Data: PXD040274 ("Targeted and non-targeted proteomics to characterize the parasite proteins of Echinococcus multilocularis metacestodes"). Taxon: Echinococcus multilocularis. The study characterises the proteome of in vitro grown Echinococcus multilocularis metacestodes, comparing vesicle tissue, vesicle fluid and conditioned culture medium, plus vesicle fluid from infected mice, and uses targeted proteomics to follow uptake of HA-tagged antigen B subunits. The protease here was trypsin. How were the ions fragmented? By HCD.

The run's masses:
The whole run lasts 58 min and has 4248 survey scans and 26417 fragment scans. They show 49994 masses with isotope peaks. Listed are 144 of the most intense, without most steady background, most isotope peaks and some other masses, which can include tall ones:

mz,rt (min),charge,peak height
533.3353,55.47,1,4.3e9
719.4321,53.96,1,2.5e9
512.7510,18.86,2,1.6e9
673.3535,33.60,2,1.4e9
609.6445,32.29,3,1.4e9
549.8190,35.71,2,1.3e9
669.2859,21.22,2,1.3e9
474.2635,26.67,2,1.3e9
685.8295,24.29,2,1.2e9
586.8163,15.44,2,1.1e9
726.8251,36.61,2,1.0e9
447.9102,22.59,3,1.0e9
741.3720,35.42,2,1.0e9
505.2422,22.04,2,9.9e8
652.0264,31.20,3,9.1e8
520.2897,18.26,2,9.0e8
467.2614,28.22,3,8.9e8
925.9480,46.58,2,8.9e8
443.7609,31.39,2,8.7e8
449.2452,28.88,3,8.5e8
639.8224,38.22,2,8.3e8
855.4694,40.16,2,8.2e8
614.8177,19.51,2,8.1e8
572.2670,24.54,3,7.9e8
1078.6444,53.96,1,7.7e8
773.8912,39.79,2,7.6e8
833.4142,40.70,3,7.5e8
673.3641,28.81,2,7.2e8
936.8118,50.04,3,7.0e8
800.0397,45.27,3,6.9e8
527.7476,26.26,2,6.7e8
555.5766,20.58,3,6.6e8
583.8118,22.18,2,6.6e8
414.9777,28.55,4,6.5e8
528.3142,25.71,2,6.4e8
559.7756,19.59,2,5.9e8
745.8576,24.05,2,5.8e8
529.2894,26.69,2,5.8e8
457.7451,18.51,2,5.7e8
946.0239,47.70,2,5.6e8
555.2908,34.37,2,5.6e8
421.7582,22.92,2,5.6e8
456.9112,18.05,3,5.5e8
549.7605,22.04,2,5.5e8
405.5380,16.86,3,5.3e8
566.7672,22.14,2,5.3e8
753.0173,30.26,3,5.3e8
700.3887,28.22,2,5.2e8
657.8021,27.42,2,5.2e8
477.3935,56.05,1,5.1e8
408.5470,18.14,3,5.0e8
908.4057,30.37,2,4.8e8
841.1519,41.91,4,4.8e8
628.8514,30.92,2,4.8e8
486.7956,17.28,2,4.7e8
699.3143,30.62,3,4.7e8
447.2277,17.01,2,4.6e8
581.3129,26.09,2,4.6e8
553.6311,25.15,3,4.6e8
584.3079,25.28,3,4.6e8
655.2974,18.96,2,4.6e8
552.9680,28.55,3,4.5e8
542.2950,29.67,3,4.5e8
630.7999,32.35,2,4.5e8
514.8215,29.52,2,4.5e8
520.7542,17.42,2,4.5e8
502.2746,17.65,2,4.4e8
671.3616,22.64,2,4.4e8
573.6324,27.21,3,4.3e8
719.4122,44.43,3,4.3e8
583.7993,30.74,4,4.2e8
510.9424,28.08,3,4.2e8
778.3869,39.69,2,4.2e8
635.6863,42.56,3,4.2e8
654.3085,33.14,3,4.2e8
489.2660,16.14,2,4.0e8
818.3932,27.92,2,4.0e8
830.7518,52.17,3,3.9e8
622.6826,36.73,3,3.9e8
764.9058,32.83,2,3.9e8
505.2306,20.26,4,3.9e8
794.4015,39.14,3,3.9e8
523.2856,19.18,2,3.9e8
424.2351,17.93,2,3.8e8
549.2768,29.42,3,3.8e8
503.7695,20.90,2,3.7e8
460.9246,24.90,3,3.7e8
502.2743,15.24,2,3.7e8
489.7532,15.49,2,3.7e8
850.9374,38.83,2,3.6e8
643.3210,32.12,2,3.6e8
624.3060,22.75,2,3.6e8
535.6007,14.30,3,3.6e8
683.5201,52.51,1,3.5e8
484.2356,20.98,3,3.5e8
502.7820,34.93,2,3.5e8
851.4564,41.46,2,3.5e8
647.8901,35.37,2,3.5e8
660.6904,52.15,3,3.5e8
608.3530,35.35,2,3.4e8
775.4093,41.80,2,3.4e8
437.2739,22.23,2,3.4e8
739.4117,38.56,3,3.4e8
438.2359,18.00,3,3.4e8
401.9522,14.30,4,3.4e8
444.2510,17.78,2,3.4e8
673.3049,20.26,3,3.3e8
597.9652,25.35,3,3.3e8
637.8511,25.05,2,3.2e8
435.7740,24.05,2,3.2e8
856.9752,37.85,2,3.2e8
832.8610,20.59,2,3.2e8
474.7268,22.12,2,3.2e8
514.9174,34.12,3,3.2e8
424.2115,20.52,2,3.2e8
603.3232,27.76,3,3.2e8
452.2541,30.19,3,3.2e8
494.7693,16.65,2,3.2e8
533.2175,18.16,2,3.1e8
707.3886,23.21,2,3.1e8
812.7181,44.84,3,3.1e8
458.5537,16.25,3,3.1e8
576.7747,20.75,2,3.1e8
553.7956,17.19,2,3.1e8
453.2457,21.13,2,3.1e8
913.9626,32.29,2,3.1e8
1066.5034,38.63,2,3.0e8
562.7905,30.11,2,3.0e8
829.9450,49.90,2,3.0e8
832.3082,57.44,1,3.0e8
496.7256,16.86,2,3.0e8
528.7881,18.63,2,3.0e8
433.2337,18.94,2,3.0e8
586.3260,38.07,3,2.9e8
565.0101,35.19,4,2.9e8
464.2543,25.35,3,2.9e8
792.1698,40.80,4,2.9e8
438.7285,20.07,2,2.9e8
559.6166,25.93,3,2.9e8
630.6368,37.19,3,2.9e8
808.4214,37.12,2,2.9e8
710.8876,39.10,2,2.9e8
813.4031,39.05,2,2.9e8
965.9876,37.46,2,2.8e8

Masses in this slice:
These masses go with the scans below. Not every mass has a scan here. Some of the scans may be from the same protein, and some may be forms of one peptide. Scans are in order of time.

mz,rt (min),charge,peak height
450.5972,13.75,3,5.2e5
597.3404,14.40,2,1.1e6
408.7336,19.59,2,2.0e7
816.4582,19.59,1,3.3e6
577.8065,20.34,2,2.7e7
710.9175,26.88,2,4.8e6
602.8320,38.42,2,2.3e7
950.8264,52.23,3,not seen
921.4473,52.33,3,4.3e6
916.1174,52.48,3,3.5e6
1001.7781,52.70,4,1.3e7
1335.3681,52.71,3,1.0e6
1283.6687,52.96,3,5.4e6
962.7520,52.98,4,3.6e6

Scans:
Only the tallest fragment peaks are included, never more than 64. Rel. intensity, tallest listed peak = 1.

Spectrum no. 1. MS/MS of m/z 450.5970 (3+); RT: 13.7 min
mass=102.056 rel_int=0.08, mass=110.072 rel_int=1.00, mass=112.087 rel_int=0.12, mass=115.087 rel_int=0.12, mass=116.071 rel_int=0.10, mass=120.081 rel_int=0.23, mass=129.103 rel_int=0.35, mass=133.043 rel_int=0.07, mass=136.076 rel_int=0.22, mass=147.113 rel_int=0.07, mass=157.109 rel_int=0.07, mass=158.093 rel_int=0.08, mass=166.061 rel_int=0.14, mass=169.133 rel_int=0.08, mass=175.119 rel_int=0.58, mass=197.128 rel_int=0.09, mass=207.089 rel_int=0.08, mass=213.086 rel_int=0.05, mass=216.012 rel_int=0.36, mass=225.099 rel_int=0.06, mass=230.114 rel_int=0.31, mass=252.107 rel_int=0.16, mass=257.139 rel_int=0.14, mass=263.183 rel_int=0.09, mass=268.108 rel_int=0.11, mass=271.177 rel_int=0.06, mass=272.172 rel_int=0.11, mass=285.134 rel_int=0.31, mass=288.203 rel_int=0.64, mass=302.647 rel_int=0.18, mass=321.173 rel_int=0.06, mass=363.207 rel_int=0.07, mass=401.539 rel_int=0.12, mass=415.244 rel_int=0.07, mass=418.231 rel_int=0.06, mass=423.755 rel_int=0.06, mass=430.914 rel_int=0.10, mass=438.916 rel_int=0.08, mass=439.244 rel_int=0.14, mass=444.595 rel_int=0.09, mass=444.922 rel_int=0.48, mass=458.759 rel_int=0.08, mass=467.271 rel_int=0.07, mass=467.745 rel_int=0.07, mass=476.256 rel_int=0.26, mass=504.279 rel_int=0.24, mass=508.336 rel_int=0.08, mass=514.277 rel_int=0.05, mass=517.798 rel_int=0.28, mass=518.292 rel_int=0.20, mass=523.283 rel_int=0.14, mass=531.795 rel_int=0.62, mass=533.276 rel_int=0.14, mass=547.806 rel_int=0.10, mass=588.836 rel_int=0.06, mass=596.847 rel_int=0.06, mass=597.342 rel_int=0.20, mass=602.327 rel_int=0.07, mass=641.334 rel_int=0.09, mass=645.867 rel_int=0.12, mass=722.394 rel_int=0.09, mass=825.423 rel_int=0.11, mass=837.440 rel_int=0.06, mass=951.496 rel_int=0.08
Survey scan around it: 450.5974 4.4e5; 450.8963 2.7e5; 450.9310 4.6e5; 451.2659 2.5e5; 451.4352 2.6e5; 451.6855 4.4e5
Labelled peaks: 175.119 (y1 +R); 288.203 (y2 +I); 504.279 (y4 +SE); 641.334 (y5 +H); 321.173 (y5++); 825.423 (y7 +PS); 547.806 (y9++ +IR); 597.342 (y10++ +V); 263.183 (b4++); 423.755 (b7++ +PSH); 467.271 (b8++ +S); 531.795 (b9++ +E); 157.109 (y1-H2O); 158.093 (y1-NH3); 271.177 (y2-NH3); 588.836 (y10-NH3++); 120.081 (b2-NH3++); 508.336 (b4-NH3); 415.244 (b7-NH3++); 458.759 (b8-NH3++); 523.283 (b9-NH3++); 444.595 (p-H2O+++); 444.922 (p-NH3+++); 207.089 (internal SH-H2O); 225.099 (internal SH); 102.056 (E immonium); 110.072 (H immonium); 112.087 (R-NH3 immonium)
Hits:
- RVIRPSHSEIR	0.99
From: Zinc finger protein ZPR1 (EmuJ_001174200, A0A068XU65)

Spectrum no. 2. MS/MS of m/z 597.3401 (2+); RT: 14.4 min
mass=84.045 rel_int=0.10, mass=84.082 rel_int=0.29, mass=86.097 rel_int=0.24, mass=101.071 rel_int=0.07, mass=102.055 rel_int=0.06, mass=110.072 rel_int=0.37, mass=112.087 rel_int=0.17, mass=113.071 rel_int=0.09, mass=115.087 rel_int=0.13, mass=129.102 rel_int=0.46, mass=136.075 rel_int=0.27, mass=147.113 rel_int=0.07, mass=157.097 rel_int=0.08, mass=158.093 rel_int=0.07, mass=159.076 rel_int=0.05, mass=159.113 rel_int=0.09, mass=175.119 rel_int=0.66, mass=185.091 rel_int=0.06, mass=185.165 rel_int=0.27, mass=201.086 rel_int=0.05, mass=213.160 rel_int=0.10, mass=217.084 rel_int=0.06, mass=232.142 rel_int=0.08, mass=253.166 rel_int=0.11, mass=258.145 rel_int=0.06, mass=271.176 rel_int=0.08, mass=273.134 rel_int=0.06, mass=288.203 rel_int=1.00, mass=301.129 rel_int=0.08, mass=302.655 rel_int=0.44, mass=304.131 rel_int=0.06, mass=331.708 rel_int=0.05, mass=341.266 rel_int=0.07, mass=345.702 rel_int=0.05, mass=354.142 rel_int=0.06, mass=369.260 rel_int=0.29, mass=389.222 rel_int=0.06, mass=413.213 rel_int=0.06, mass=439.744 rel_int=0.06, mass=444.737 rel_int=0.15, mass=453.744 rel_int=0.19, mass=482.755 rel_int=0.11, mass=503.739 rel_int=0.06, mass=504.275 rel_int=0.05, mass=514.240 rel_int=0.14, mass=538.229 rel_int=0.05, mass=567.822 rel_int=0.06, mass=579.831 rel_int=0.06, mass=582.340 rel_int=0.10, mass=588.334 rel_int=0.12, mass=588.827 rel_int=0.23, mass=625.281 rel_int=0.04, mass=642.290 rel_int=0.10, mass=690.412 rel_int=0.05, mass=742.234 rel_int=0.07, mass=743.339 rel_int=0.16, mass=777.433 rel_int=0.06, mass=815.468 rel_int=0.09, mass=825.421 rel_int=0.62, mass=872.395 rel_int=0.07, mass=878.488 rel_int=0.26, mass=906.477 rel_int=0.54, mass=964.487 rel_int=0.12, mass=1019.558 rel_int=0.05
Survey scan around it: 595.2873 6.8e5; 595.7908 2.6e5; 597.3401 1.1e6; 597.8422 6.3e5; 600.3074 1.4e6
Relative to scan 1, the neutral mass is about 156.10 Da lighter. Shared peaks include scan 1's y1, y2, y4 and y7. Shifted by that mass, divided by the ion's charge: that scan's b7++ to 345.702 (b6++ here), b8++ to 389.222 (b7++ here), b9++ to 453.744 (b8++ here).
Labelled peaks: 175.119 (y1 +R); 288.203 (y2 +I); 504.275 (y4 +SE); 825.421 (y7 +PSH); 413.213 (y7++); 213.160 (b2 +VI); 369.260 (b3 +R); 690.412 (b6 +PSH); 345.702 (b6++); 777.433 (b7 +S); 389.222 (b7++); 906.477 (b8 +E); 453.744 (b8++); 1019.558 (b9 +I); 158.093 (y1-NH3); 271.176 (y2-NH3); 964.487 (y8-NH3); 482.755 (y8-NH3++); 444.737 (b8-H2O++); 185.165 (a2); 341.266 (a3); 878.488 (a8); 588.334 (p-H2O++); 588.827 (p-NH3++); 157.097 (internal PS-CO); 185.091 (internal PS); 217.084 (internal SE); 354.142 (internal HSE); 538.229 (internal PSHSE); 84.045 (E-H2O immonium); 86.097 (L/I immonium); 102.055 (E immonium); 110.072 (H immonium); 112.087 (R-NH3 immonium)
Hits:
- VIRPSHSEIR	0.99
From: Zinc finger protein ZPR1 (EmuJ_001174200, A0A068XU65)

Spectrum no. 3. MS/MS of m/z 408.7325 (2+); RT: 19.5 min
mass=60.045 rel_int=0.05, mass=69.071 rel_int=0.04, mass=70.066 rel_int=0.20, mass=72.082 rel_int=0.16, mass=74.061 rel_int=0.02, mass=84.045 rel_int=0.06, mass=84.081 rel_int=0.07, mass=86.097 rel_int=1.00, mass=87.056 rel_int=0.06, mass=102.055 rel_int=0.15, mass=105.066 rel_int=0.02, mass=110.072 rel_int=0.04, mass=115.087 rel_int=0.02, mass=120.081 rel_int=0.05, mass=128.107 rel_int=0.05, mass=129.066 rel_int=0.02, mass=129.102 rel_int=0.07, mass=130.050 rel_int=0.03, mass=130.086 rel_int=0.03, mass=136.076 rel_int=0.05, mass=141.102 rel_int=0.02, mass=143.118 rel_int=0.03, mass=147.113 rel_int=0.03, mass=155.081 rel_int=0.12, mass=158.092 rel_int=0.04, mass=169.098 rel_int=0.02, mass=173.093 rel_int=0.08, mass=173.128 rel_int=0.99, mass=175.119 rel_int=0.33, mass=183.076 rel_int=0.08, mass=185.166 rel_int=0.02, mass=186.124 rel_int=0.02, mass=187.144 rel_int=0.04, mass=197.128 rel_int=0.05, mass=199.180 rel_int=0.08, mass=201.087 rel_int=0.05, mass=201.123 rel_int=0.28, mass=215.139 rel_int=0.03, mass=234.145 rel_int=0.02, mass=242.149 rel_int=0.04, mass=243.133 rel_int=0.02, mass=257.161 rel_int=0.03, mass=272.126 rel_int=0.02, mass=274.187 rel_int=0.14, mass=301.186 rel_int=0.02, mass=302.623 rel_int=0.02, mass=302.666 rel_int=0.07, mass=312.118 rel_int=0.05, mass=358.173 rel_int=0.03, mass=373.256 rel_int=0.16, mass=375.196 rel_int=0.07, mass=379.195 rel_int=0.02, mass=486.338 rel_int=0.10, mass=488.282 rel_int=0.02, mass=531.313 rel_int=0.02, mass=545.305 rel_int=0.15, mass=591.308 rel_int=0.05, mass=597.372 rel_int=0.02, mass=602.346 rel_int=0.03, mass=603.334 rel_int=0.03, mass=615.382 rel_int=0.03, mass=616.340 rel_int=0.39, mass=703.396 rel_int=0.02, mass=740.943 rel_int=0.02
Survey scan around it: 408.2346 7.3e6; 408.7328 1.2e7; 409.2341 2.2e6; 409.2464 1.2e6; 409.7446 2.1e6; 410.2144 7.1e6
Labelled peaks: 175.119 (y1 +R); 375.196 (y3 +AE); 488.282 (y4 +I); 545.305 (y5 +G); 616.340 (y6 +A); 201.123 (b2 +SI); 158.092 (y1-NH3); 358.173 (y3-NH3); 60.045 (a1); 173.128 (a2); 129.066 (internal AG); 173.093 (internal AE-CO); 183.076 (internal AE-H2O); 201.087 (internal AE); 242.149 (internal IAG); 84.045 (E-H2O immonium); 86.097 (L/I immonium); 102.055 (E immonium)
Hits:
- SIAGIAER	0.98
From: Zinc finger protein ZPR1 (EmuJ_001174200, A0A068XU65)

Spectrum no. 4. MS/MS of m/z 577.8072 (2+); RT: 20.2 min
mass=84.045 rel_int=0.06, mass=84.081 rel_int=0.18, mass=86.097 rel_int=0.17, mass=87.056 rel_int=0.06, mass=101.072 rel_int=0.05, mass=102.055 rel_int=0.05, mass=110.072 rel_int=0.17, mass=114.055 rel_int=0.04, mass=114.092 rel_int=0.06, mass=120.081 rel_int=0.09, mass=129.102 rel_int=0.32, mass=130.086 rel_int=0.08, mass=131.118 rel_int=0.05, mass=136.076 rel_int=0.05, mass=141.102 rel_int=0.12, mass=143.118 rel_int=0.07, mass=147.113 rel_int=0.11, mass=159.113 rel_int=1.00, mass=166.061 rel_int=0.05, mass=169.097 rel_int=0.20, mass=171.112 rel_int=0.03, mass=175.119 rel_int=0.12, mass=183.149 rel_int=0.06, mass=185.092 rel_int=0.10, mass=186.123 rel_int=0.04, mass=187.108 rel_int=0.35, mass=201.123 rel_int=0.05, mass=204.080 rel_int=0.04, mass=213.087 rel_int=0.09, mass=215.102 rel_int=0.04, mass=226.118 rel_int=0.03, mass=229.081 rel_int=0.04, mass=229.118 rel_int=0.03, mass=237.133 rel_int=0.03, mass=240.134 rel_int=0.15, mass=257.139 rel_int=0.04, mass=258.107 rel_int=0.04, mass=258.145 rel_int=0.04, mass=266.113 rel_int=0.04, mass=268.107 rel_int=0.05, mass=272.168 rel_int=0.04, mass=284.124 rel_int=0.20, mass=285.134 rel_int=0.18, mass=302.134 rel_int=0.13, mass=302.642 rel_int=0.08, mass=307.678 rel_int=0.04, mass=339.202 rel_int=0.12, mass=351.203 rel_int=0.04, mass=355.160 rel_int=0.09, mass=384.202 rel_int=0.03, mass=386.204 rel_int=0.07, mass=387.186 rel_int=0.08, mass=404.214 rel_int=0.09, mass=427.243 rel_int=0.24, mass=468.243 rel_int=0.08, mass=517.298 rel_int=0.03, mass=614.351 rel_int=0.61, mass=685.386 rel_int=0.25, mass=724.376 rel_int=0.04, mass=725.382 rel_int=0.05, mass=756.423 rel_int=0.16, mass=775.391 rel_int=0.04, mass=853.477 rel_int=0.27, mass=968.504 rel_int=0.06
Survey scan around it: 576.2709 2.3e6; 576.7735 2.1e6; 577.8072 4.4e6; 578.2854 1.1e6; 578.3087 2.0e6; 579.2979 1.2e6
Labelled peaks: 147.113 (y1 +K); 404.214 (y3 +QE); 517.298 (y4 +I); 614.351 (y5 +P); 307.678 (y5++); 685.386 (y6 +A); 756.423 (y7 +A); 853.477 (y8 +P); 427.243 (y8++); 968.504 (y9 +D); 187.108 (b2 +SV); 302.134 (b3 +D); 129.102 (y1-H2O); 130.086 (y1-NH3); 258.145 (y2-H2O); 386.204 (y3-H2O); 387.186 (y3-NH3); 169.097 (b2-H2O); 284.124 (b3-H2O); 159.113 (a2); 185.092 (internal DP-CO); 213.087 (internal DP); 215.102 (internal VD); 240.134 (internal PAA); 258.107 (internal QE); 339.202 (internal PIQ); 355.160 (internal DPAA); 468.243 (internal PIQE); 84.045 (E-H2O immonium); 84.081 (K-NH3 immonium); 86.097 (L/I immonium); 101.072 (Q immonium); 102.055 (E immonium)
Hits:
- SVDPAAPIQEK	0.99
From: Zinc finger protein ZPR1 (EmuJ_001174200, A0A068XU65)

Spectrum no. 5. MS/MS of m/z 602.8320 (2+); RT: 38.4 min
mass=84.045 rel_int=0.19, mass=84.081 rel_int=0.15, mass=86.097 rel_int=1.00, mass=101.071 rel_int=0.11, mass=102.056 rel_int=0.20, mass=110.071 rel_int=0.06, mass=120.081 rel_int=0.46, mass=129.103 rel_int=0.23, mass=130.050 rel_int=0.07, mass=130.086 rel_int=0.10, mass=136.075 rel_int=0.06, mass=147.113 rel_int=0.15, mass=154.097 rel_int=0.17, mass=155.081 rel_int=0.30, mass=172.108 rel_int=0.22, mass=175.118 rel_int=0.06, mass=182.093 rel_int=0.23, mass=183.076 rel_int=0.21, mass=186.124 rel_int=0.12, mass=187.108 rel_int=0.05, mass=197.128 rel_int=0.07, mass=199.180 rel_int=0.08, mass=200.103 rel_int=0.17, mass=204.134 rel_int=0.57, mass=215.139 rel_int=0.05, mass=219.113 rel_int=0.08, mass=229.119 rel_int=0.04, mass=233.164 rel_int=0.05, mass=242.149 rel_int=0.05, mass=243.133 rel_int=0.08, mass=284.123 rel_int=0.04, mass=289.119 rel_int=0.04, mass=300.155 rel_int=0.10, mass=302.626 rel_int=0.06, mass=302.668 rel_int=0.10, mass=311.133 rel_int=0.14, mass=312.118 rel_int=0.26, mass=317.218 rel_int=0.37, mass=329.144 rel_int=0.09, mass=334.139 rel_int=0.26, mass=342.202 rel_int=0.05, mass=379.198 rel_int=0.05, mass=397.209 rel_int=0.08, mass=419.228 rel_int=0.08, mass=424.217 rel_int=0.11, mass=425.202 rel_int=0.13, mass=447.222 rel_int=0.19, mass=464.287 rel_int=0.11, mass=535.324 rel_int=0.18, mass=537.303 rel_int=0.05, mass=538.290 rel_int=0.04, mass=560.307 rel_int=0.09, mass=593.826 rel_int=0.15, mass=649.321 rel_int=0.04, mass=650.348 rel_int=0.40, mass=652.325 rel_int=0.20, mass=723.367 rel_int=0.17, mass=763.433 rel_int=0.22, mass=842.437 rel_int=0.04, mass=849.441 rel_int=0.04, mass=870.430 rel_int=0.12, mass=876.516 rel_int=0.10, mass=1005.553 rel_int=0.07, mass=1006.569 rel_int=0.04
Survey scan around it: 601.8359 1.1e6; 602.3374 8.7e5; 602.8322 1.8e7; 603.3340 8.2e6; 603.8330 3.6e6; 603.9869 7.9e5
Labelled peaks: 147.113 (y1 +K); 204.134 (y2 +G); 317.218 (y3 +I); 464.287 (y4 +F); 535.324 (y5 +A); 650.348 (y6 +D); 763.433 (y7 +I); 876.516 (y8 +L); 1005.553 (y9 +E); 200.103 (b2 +QA); 329.144 (b3 +E); 129.103 (y1-H2O); 130.086 (y1-NH3); 186.124 (y2-H2O); 187.108 (y2-NH3); 182.093 (b2-H2O); 183.076 (b2-NH3); 311.133 (b3-H2O); 312.118 (b3-NH3); 424.217 (b4-H2O); 425.202 (b4-NH3); 537.303 (b5-H2O); 538.290 (b5-NH3); 652.325 (b6-H2O); 723.367 (b7-H2O); 870.430 (b8-H2O); 101.071 (a1); 172.108 (a2); 593.826 (p-H2O++); 215.139 (internal EL-CO); 219.113 (internal AF); 229.119 (internal ID); 243.133 (internal EL); 300.155 (internal IDA); 334.139 (internal DAF); 342.202 (internal LID); 447.222 (internal IDAF); 84.045 (E-H2O immonium); 84.081 (K-NH3 immonium); 86.097 (L/I immonium); 102.056 (E immonium); 120.081 (F immonium)
Hits:
- QAELIDAFIGK	0.99
From: Zinc finger protein ZPR1 (EmuJ_001174200, A0A068XU65)

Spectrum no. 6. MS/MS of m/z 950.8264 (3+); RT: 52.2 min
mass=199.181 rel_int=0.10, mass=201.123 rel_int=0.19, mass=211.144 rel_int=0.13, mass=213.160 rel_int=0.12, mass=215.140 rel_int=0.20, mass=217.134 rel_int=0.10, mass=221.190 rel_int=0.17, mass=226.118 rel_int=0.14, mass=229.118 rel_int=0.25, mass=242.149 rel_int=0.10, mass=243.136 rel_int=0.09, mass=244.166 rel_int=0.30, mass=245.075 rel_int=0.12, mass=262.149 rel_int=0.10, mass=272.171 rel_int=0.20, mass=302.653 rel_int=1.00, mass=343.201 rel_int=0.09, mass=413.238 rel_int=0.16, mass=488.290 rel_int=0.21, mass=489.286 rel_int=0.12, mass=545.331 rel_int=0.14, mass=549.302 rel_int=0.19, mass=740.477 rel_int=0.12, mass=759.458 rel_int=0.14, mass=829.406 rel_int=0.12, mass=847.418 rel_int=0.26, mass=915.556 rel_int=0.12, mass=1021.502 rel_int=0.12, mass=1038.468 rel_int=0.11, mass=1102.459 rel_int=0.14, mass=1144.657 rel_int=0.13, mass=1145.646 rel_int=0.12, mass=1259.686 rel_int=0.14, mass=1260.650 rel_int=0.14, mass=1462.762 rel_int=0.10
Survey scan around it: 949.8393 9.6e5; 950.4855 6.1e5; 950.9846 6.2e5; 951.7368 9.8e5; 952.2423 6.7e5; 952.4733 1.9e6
Labelled peaks: 545.331 (y5); 759.458 (y7 +IT); 915.556 (y9 +GV); 211.144 (b2 +IP); 847.418 (b8); 829.406 (b8-H2O)
Hits:
- IPSLDSSFPSSDSALTTVEGVITGIIDK at M+1	0.60
From: Zinc finger protein ZPR1 (EmuJ_001174200, A0A068XU65), if the peptide is right

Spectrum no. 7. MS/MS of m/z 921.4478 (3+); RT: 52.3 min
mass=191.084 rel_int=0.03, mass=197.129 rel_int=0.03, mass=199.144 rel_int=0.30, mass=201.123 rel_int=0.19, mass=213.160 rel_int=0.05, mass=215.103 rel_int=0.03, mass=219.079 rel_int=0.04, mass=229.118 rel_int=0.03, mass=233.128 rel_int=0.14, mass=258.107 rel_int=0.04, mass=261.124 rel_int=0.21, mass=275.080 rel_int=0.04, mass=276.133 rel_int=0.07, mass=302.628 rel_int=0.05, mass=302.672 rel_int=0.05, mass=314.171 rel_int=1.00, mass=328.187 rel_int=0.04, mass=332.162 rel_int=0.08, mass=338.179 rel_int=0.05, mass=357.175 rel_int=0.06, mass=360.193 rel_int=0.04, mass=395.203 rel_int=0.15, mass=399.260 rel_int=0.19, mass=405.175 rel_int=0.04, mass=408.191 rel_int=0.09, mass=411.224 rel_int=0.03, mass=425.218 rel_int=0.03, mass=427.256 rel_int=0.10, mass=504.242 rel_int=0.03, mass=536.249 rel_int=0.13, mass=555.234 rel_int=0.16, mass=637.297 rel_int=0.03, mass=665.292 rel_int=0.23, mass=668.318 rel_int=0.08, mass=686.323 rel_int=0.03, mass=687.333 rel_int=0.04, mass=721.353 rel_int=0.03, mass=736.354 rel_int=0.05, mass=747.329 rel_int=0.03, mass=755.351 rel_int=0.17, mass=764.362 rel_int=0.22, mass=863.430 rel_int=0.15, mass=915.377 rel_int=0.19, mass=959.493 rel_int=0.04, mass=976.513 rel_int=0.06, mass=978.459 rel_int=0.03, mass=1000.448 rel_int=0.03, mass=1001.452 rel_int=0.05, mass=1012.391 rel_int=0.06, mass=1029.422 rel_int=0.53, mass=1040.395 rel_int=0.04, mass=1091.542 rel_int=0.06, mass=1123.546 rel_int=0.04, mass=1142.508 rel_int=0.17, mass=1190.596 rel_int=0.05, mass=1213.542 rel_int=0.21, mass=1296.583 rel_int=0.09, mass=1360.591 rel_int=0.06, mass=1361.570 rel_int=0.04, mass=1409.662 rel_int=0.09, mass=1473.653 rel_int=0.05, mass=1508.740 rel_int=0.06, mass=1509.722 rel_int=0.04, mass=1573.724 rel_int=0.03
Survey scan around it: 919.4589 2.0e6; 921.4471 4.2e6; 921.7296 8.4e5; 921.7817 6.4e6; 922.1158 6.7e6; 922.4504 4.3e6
Labelled peaks: 338.179 (y2 +YR); 395.203 (y3 +G); 555.234 (y4 +C(+57.02)); 668.318 (y5 +L); 755.351 (y6 +S); 915.377 (y7 +C(+57.02)); 1029.422 (y8 +N); 1142.508 (y9 +I); 1213.542 (y10 +A); 1360.591 (y11 +M(+15.99)); 1473.653 (y12 +L); 199.144 (b2 +VV); 314.171 (b3 +D); 427.256 (b4 +I); 1091.542 (b9); 1190.596 (b10 +V); 1012.391 (y8-NH3); 1296.583 (y11-CH4SO); 1409.662 (y12-CH4SO); 1508.740 (y13-CH4SO); 399.260 (a4); 191.084 (internal M(+15.99)A-CO); 201.123 (internal SL); 213.160 (internal VL); 215.103 (internal VD); 219.079 (internal M(+15.99)A); 229.118 (internal DI); 233.128 (internal PY-CO); 258.107 (internal QE); 261.124 (internal PY); 275.080 (internal NC(+57.02)); 276.133 (internal FQ); 328.187 (internal VDI); 332.162 (internal LM(+15.99)A); 357.175 (internal QEV); 360.193 (internal VLM(+15.99)); 405.175 (internal FQE); 408.191 (internal PYF); 504.242 (internal FQEV); 536.249 (internal PYFQ); 665.292 (internal PYFQE); 764.362 (internal PYFQEV)
Hits:
- VVDIPYFQEVVLM(+15.99)AINC(+57.02)SLC(+57.02)GYR	0.99
From: Zinc finger protein ZPR1 (EmuJ_001174200, A0A068XU65)

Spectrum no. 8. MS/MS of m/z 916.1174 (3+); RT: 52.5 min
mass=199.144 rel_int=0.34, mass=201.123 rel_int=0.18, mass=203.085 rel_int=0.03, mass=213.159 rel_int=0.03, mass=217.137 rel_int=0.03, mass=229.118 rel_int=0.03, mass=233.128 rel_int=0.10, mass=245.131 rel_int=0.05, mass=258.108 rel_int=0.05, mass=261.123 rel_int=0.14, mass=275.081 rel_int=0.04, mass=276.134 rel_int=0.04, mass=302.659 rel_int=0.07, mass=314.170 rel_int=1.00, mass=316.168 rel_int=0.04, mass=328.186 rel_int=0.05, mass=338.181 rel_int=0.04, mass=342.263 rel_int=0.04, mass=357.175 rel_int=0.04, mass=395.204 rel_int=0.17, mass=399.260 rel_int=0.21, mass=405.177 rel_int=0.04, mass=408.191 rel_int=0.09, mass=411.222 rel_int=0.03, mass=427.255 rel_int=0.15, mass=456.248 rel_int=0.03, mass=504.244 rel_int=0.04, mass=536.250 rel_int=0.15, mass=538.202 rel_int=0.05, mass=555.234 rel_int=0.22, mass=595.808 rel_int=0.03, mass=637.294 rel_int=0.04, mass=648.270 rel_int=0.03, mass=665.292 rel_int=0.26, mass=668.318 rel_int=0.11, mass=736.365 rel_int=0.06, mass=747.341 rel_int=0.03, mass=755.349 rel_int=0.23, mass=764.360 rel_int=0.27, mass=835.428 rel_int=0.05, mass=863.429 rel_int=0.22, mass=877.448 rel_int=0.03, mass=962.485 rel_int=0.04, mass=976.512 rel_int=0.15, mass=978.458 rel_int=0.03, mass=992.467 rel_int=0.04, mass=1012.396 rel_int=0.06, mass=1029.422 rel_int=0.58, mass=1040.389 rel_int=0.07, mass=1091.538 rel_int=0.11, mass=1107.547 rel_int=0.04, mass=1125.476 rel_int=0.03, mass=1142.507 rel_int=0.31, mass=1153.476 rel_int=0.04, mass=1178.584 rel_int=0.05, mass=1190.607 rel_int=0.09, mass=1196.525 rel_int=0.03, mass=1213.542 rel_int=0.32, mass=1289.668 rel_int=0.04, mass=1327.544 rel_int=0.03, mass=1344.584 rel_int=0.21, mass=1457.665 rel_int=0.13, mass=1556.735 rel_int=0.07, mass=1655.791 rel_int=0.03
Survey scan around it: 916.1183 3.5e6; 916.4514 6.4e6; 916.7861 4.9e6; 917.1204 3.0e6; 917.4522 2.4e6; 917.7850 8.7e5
Relative to scan 7, this peptide measures about 15.99 Da lighter. Shared peaks include scan 7's y2, y3, y4, y5, y6, y8, y9 and y10. Moved by the same mass: scan 7's y11 to 1344.584, y12 to 1457.665.
Labelled peaks: 338.181 (y2 +YR); 395.204 (y3 +G); 555.234 (y4 +C(+57.02)); 668.318 (y5 +L); 755.349 (y6 +S); 1029.422 (y8 +NC(+57.02)); 1142.507 (y9 +I); 1213.542 (y10 +A); 1344.584 (y11 +M); 1457.665 (y12 +L); 1556.735 (y13 +V); 1655.791 (y14 +V); 199.144 (b2 +VV); 314.170 (b3 +D); 427.255 (b4 +I); 1091.538 (b9); 1190.607 (b10 +V); 1289.668 (b11 +V); 538.202 (y4-NH3); 1012.396 (y8-NH3); 1125.476 (y9-NH3); 1196.525 (y10-NH3); 399.260 (a4); 201.123 (internal SL); 203.085 (internal MA); 213.159 (internal VL); 217.137 (internal LM-CO); 229.118 (internal DI); 233.128 (internal PY-CO); 245.131 (internal LM); 258.108 (internal QE); 261.123 (internal PY); 275.081 (internal NC(+57.02)); 276.134 (internal FQ); 316.168 (internal LMA); 328.186 (internal VDI); 357.175 (internal QEV); 405.177 (internal FQE); 408.191 (internal PYF); 456.248 (internal QEVV); 504.244 (internal FQEV); 536.250 (internal PYFQ); 665.292 (internal PYFQE); 764.360 (internal PYFQEV)
Hits:
- VVDIPYFQEVVLMAINC(+57.02)SLC(+57.02)GYR	0.99
From: Zinc finger protein ZPR1 (EmuJ_001174200, A0A068XU65)

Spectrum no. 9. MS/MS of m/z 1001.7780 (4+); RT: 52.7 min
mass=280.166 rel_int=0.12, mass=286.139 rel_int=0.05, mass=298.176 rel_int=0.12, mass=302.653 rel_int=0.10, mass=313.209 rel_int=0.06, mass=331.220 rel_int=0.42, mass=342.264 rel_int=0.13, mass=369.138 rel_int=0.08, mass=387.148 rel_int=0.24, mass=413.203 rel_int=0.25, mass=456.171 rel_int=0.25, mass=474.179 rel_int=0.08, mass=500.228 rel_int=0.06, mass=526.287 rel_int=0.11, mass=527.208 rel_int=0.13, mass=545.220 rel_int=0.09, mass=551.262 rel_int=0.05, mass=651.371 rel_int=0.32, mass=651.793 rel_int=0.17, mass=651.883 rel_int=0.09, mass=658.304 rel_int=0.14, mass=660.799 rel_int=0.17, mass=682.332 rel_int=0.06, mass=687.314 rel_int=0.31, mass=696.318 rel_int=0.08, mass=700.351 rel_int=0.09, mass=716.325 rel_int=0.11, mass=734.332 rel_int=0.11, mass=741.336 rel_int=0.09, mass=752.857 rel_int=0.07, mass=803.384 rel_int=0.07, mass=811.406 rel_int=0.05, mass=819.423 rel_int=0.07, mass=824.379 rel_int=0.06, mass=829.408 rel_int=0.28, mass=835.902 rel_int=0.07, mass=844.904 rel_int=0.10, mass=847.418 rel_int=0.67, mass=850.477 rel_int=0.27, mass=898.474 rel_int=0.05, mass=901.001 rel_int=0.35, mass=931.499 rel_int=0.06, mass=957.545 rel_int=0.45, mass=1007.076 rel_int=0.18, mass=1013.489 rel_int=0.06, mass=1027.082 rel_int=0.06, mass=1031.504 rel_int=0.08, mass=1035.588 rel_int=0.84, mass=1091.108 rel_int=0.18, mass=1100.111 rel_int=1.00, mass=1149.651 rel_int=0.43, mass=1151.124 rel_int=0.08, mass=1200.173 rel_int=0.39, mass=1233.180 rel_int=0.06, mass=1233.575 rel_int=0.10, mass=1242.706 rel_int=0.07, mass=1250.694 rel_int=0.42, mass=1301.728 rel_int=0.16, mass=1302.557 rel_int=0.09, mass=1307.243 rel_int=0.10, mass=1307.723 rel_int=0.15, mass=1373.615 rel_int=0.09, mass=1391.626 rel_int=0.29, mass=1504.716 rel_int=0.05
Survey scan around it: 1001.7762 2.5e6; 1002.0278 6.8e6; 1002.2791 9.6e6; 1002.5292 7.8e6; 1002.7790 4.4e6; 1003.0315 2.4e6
Labelled peaks: 331.220 (y2 +RR); 1301.728 (y10); 651.371 (y10++); 850.477 (y14++); 901.001 (y15++ +T); 957.545 (y16++ +I); 1007.076 (y17++ +V); 1035.588 (y18++ +G); 1100.111 (y19++ +E); 1149.651 (y20++ +V); 1200.173 (y21++ +T); 1250.694 (y22++ +T); 1307.243 (y23++ +L); 298.176 (b3 +IPS); 526.287 (b5 +LD); 700.351 (b7 +SS); 847.418 (b8 +F); 1031.504 (b10 +PS); 1391.626 (b14); 1504.716 (b15 +L); 313.209 (y2-H2O); 1027.082 (y18-NH3++); 1091.108 (y19-H2O++); 280.166 (b3-H2O); 829.408 (b8-H2O); 1013.489 (b10-H2O); 1373.615 (b14-H2O); 819.423 (a8); 286.139 (internal VEG); 387.148 (internal PSSD); 413.203 (internal PSLD); 474.179 (internal PSSDS); 545.220 (internal PSSDSA)
Hits:
- IPSLDSSFPSSDSALTTVEGVITGIIDKLEFLQPDRR	0.65
- PISLDSSFPSSDSALTTVEGVITGIIDKLEFLQPDRR	0.30
From: Zinc finger protein ZPR1 (EmuJ_001174200, A0A068XU65), if the peptide is right

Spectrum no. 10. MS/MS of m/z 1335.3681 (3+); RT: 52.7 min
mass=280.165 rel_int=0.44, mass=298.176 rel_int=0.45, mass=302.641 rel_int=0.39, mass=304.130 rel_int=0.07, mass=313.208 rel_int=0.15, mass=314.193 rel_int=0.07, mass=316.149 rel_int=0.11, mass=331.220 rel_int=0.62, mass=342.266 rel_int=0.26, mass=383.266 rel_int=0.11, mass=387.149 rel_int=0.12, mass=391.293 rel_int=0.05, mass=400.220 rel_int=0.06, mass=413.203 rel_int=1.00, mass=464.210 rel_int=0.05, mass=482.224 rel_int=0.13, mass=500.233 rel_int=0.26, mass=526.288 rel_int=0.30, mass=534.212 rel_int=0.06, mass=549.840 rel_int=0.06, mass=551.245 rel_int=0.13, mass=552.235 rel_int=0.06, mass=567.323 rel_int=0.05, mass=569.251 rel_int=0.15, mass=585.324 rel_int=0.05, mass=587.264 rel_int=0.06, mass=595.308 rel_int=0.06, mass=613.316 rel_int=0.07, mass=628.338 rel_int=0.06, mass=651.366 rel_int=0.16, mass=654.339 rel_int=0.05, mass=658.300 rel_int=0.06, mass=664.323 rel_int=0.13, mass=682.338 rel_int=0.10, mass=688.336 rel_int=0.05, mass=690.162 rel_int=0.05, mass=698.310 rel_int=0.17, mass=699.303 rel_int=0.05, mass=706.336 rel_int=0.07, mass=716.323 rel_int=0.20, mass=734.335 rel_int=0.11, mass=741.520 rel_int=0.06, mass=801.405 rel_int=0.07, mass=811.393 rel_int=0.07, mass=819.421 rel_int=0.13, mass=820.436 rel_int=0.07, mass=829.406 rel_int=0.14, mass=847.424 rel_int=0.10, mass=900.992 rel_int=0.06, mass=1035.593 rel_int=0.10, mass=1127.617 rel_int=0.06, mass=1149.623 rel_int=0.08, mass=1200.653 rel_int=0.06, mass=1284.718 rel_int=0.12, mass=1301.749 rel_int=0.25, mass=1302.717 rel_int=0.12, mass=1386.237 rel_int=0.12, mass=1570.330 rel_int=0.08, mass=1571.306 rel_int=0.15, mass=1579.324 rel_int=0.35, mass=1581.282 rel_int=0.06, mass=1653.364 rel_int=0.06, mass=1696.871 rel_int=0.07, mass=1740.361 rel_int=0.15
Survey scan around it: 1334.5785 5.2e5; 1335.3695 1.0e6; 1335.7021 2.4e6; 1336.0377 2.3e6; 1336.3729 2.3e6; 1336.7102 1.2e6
Labelled peaks: 331.220 (y2 +RR); 1301.749 (y10); 651.366 (y10++); 900.992 (y15++); 1035.593 (y18++ +GVI); 1149.623 (y20++ +VE); 1579.324 (y29++); 298.176 (b3 +IPS); 526.288 (b5 +LD); 613.316 (b6 +S); 847.424 (b8 +SF); 313.208 (y2-H2O); 314.193 (y2-NH3); 654.339 (y5-NH3); 1284.718 (y10-NH3); 1570.330 (y29-H2O++); 280.165 (b3-H2O); 595.308 (b6-H2O); 682.338 (b7-H2O); 829.406 (b8-H2O); 585.324 (a6); 819.421 (a8); 316.149 (internal SLD); 387.149 (internal PSSD); 413.203 (internal PSLD); 500.233 (internal PSLDS); 587.264 (internal PSLDSS)
Hits:
- IPSLDSSFPSSDSALTTVEGVITGIIDKLEFLQPDRR	0.90
From: Zinc finger protein ZPR1 (EmuJ_001174200, A0A068XU65)

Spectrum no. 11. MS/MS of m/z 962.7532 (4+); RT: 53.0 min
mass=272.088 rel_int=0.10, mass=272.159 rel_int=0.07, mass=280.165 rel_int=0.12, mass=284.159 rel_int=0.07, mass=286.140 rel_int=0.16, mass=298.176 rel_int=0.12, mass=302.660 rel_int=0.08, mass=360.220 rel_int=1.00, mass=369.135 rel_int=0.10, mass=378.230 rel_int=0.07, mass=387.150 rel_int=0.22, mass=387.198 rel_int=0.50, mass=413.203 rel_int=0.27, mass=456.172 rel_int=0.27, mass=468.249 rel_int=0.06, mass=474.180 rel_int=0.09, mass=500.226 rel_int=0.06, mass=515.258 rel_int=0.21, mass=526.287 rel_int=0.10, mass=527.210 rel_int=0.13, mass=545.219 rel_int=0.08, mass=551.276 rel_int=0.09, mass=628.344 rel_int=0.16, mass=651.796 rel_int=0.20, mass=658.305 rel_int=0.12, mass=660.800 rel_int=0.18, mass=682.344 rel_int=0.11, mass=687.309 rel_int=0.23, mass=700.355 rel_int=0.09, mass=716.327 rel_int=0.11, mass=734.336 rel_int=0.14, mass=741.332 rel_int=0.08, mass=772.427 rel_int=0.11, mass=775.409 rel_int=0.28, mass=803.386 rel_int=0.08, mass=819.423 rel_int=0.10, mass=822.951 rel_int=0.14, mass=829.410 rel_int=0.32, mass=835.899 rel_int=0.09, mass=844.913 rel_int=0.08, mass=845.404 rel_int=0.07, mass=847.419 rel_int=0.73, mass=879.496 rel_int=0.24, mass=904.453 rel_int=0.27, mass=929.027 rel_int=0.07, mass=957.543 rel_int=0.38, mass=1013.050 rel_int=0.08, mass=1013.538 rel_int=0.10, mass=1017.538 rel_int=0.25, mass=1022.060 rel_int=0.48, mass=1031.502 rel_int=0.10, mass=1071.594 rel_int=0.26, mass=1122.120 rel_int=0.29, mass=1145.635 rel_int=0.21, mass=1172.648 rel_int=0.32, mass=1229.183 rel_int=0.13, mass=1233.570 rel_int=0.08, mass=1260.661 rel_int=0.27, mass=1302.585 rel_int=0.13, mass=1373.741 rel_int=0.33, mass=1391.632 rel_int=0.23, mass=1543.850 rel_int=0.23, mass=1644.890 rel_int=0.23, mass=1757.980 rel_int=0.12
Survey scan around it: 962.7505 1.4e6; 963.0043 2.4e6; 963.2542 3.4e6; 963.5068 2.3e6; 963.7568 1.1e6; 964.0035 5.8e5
Relative to scan 10, the neutral mass is about 156.10 Da lighter. Shared peaks include scan 10's b3, b5 and b8. Shifted by that mass, divided by the ion's charge: that scan's y10 to 1145.635 (y9 here), y15++ to 822.951 (y14++ here), y18++ to 957.543 (y17++ here), y20++ to 1071.594 (y19++ here).
Labelled peaks: 387.198 (y3 +PDR); 515.258 (y4 +Q); 628.344 (y5 +L); 775.409 (y6 +F); 904.453 (y7 +E); 1017.538 (y8 +L); 1145.635 (y9 +K); 1260.661 (y10 +D); 1373.741 (y11 +I); 1543.850 (y13 +GI); 772.427 (y13++); 1644.890 (y14 +T); 822.951 (y14++); 1757.980 (y15 +I); 879.496 (y15++); 929.027 (y16++ +V); 957.543 (y17++ +G); 1022.060 (y18++ +E); 1071.594 (y19++ +V); 1122.120 (y20++ +T); 1172.648 (y21++ +T); 1229.183 (y22++ +L); 298.176 (b3 +IPS); 526.287 (b5 +LD); 700.355 (b7 +SS); 847.419 (b8 +F); 1031.502 (b10 +PS); 1233.570 (b12 +SD); 1391.632 (b14 +SA); 1013.050 (y18-H2O++); 1013.538 (y18-NH3++); 280.165 (b3-H2O); 682.344 (b7-H2O); 829.410 (b8-H2O); 1302.585 (b13-H2O); 819.423 (a8); 272.159 (internal SAL); 286.140 (internal VEG); 387.150 (internal PSSD); 413.203 (internal PSLD); 474.180 (internal PSSDS); 545.219 (internal PSSDSA)
Hits:
- IPSLDSSFPSSDSALTTVEGVITGIIDKLEFLQPDR	0.98
From: Zinc finger protein ZPR1 (EmuJ_001174200, A0A068XU65)

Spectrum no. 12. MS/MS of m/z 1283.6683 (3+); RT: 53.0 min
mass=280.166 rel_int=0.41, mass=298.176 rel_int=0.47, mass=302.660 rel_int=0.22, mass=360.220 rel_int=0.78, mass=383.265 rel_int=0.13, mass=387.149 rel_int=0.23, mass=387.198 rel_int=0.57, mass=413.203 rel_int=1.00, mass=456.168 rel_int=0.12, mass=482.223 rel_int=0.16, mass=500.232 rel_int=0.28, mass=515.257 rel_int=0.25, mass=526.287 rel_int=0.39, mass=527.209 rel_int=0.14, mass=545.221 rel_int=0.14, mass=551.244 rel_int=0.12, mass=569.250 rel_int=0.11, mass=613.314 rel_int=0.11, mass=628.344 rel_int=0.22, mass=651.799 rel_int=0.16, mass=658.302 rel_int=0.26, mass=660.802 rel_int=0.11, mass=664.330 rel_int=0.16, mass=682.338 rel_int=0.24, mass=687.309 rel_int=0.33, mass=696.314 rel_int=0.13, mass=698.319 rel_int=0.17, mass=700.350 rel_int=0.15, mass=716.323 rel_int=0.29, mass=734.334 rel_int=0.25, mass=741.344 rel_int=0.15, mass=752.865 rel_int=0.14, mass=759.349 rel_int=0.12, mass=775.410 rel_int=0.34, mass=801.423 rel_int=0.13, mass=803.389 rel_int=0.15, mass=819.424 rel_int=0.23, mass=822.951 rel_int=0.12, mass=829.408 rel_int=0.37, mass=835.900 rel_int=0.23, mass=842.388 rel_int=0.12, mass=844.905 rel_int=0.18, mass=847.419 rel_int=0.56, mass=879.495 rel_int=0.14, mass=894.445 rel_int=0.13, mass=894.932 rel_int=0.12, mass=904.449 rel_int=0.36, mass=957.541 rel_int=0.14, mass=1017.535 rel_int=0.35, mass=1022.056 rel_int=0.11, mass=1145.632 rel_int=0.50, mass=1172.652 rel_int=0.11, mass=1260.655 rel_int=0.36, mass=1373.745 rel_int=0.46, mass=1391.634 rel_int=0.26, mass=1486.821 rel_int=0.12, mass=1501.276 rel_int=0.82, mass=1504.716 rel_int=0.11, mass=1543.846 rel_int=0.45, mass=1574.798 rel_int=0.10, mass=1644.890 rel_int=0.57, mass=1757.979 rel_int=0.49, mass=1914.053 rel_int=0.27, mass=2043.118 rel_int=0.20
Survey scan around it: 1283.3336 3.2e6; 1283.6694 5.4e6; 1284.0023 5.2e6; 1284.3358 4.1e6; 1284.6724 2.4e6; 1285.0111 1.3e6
Labelled peaks: 387.198 (y3 +PDR); 515.257 (y4 +Q); 628.344 (y5 +L); 775.410 (y6 +F); 904.449 (y7 +E); 1017.535 (y8 +L); 1145.632 (y9 +K); 1260.655 (y10 +D); 1373.745 (y11 +I); 1486.821 (y12 +I); 1543.846 (y13 +G); 1644.890 (y14 +T); 822.951 (y14++); 1757.979 (y15 +I); 879.495 (y15++); 1914.053 (y17 +GV); 957.541 (y17++); 2043.118 (y18 +E); 1022.056 (y18++); 1172.652 (y21++ +TTV); 1501.276 (y28++); 298.176 (b3 +IPS); 526.287 (b5 +LD); 613.314 (b6 +S); 700.350 (b7 +S); 847.419 (b8 +F); 1391.634 (b14); 1504.716 (b15 +L); 280.166 (b3-H2O); 682.338 (b7-H2O); 829.408 (b8-H2O); 819.424 (a8); 387.149 (internal PSSD); 413.203 (internal PSLD); 500.232 (internal PSLDS); 545.221 (internal PSSDSA)
Hits:
- IPSLDSSFPSSDSALTTVEGVITGIIDKLEFLQPDR at M+1	0.95
From: Zinc finger protein ZPR1 (EmuJ_001174200, A0A068XU65)

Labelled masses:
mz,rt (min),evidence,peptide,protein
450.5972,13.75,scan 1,RVIRPSHSEIR,Zinc finger protein ZPR1 (A0A068XU65)
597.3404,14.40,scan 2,VIRPSHSEIR,Zinc finger protein ZPR1 (A0A068XU65)
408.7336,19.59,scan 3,SIAGIAER,Zinc finger protein ZPR1 (A0A068XU65)
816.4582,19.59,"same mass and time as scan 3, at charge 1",SIAGIAER,Zinc finger protein ZPR1 (A0A068XU65)
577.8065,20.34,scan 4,SVDPAAPIQEK,Zinc finger protein ZPR1 (A0A068XU65)
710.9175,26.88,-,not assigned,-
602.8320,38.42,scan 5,QAELIDAFIGK,Zinc finger protein ZPR1 (A0A068XU65)
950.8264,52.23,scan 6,IPSLDSSFPSSDSALTTVEGVITGIIDK at M+1 (uncertain),"Zinc finger protein ZPR1 (A0A068XU65), if the peptide is right"
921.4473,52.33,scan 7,VVDIPYFQEVVLM(+15.99)AINC(+57.02)SLC(+57.02)GYR,Zinc finger protein ZPR1 (A0A068XU65)
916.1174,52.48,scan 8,VVDIPYFQEVVLMAINC(+57.02)SLC(+57.02)GYR,Zinc finger protein ZPR1 (A0A068XU65)
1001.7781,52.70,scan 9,IPSLDSSFPSSDSALTTVEGVITGIIDKLEFLQPDRR (uncertain),"Zinc finger protein ZPR1 (A0A068XU65), if the peptide is right"
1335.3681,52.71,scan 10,IPSLDSSFPSSDSALTTVEGVITGIIDKLEFLQPDRR,Zinc finger protein ZPR1 (A0A068XU65)
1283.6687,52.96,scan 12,IPSLDSSFPSSDSALTTVEGVITGIIDKLEFLQPDR at M+1,Zinc finger protein ZPR1 (A0A068XU65)
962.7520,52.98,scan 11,IPSLDSSFPSSDSALTTVEGVITGIIDKLEFLQPDR,Zinc finger protein ZPR1 (A0A068XU65)

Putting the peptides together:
- Scans 1, 2, 3, 4, 5, 7, 8, 10, 11 and 12: 8 peptides of Zinc finger protein ZPR1 (EmuJ_001174200, A0A068XU65). These scans cover residues 68-78, 95-142, 148-158, 252-274 and 280-287 of its 434 residues. Scans 6 and 9 may belong here too.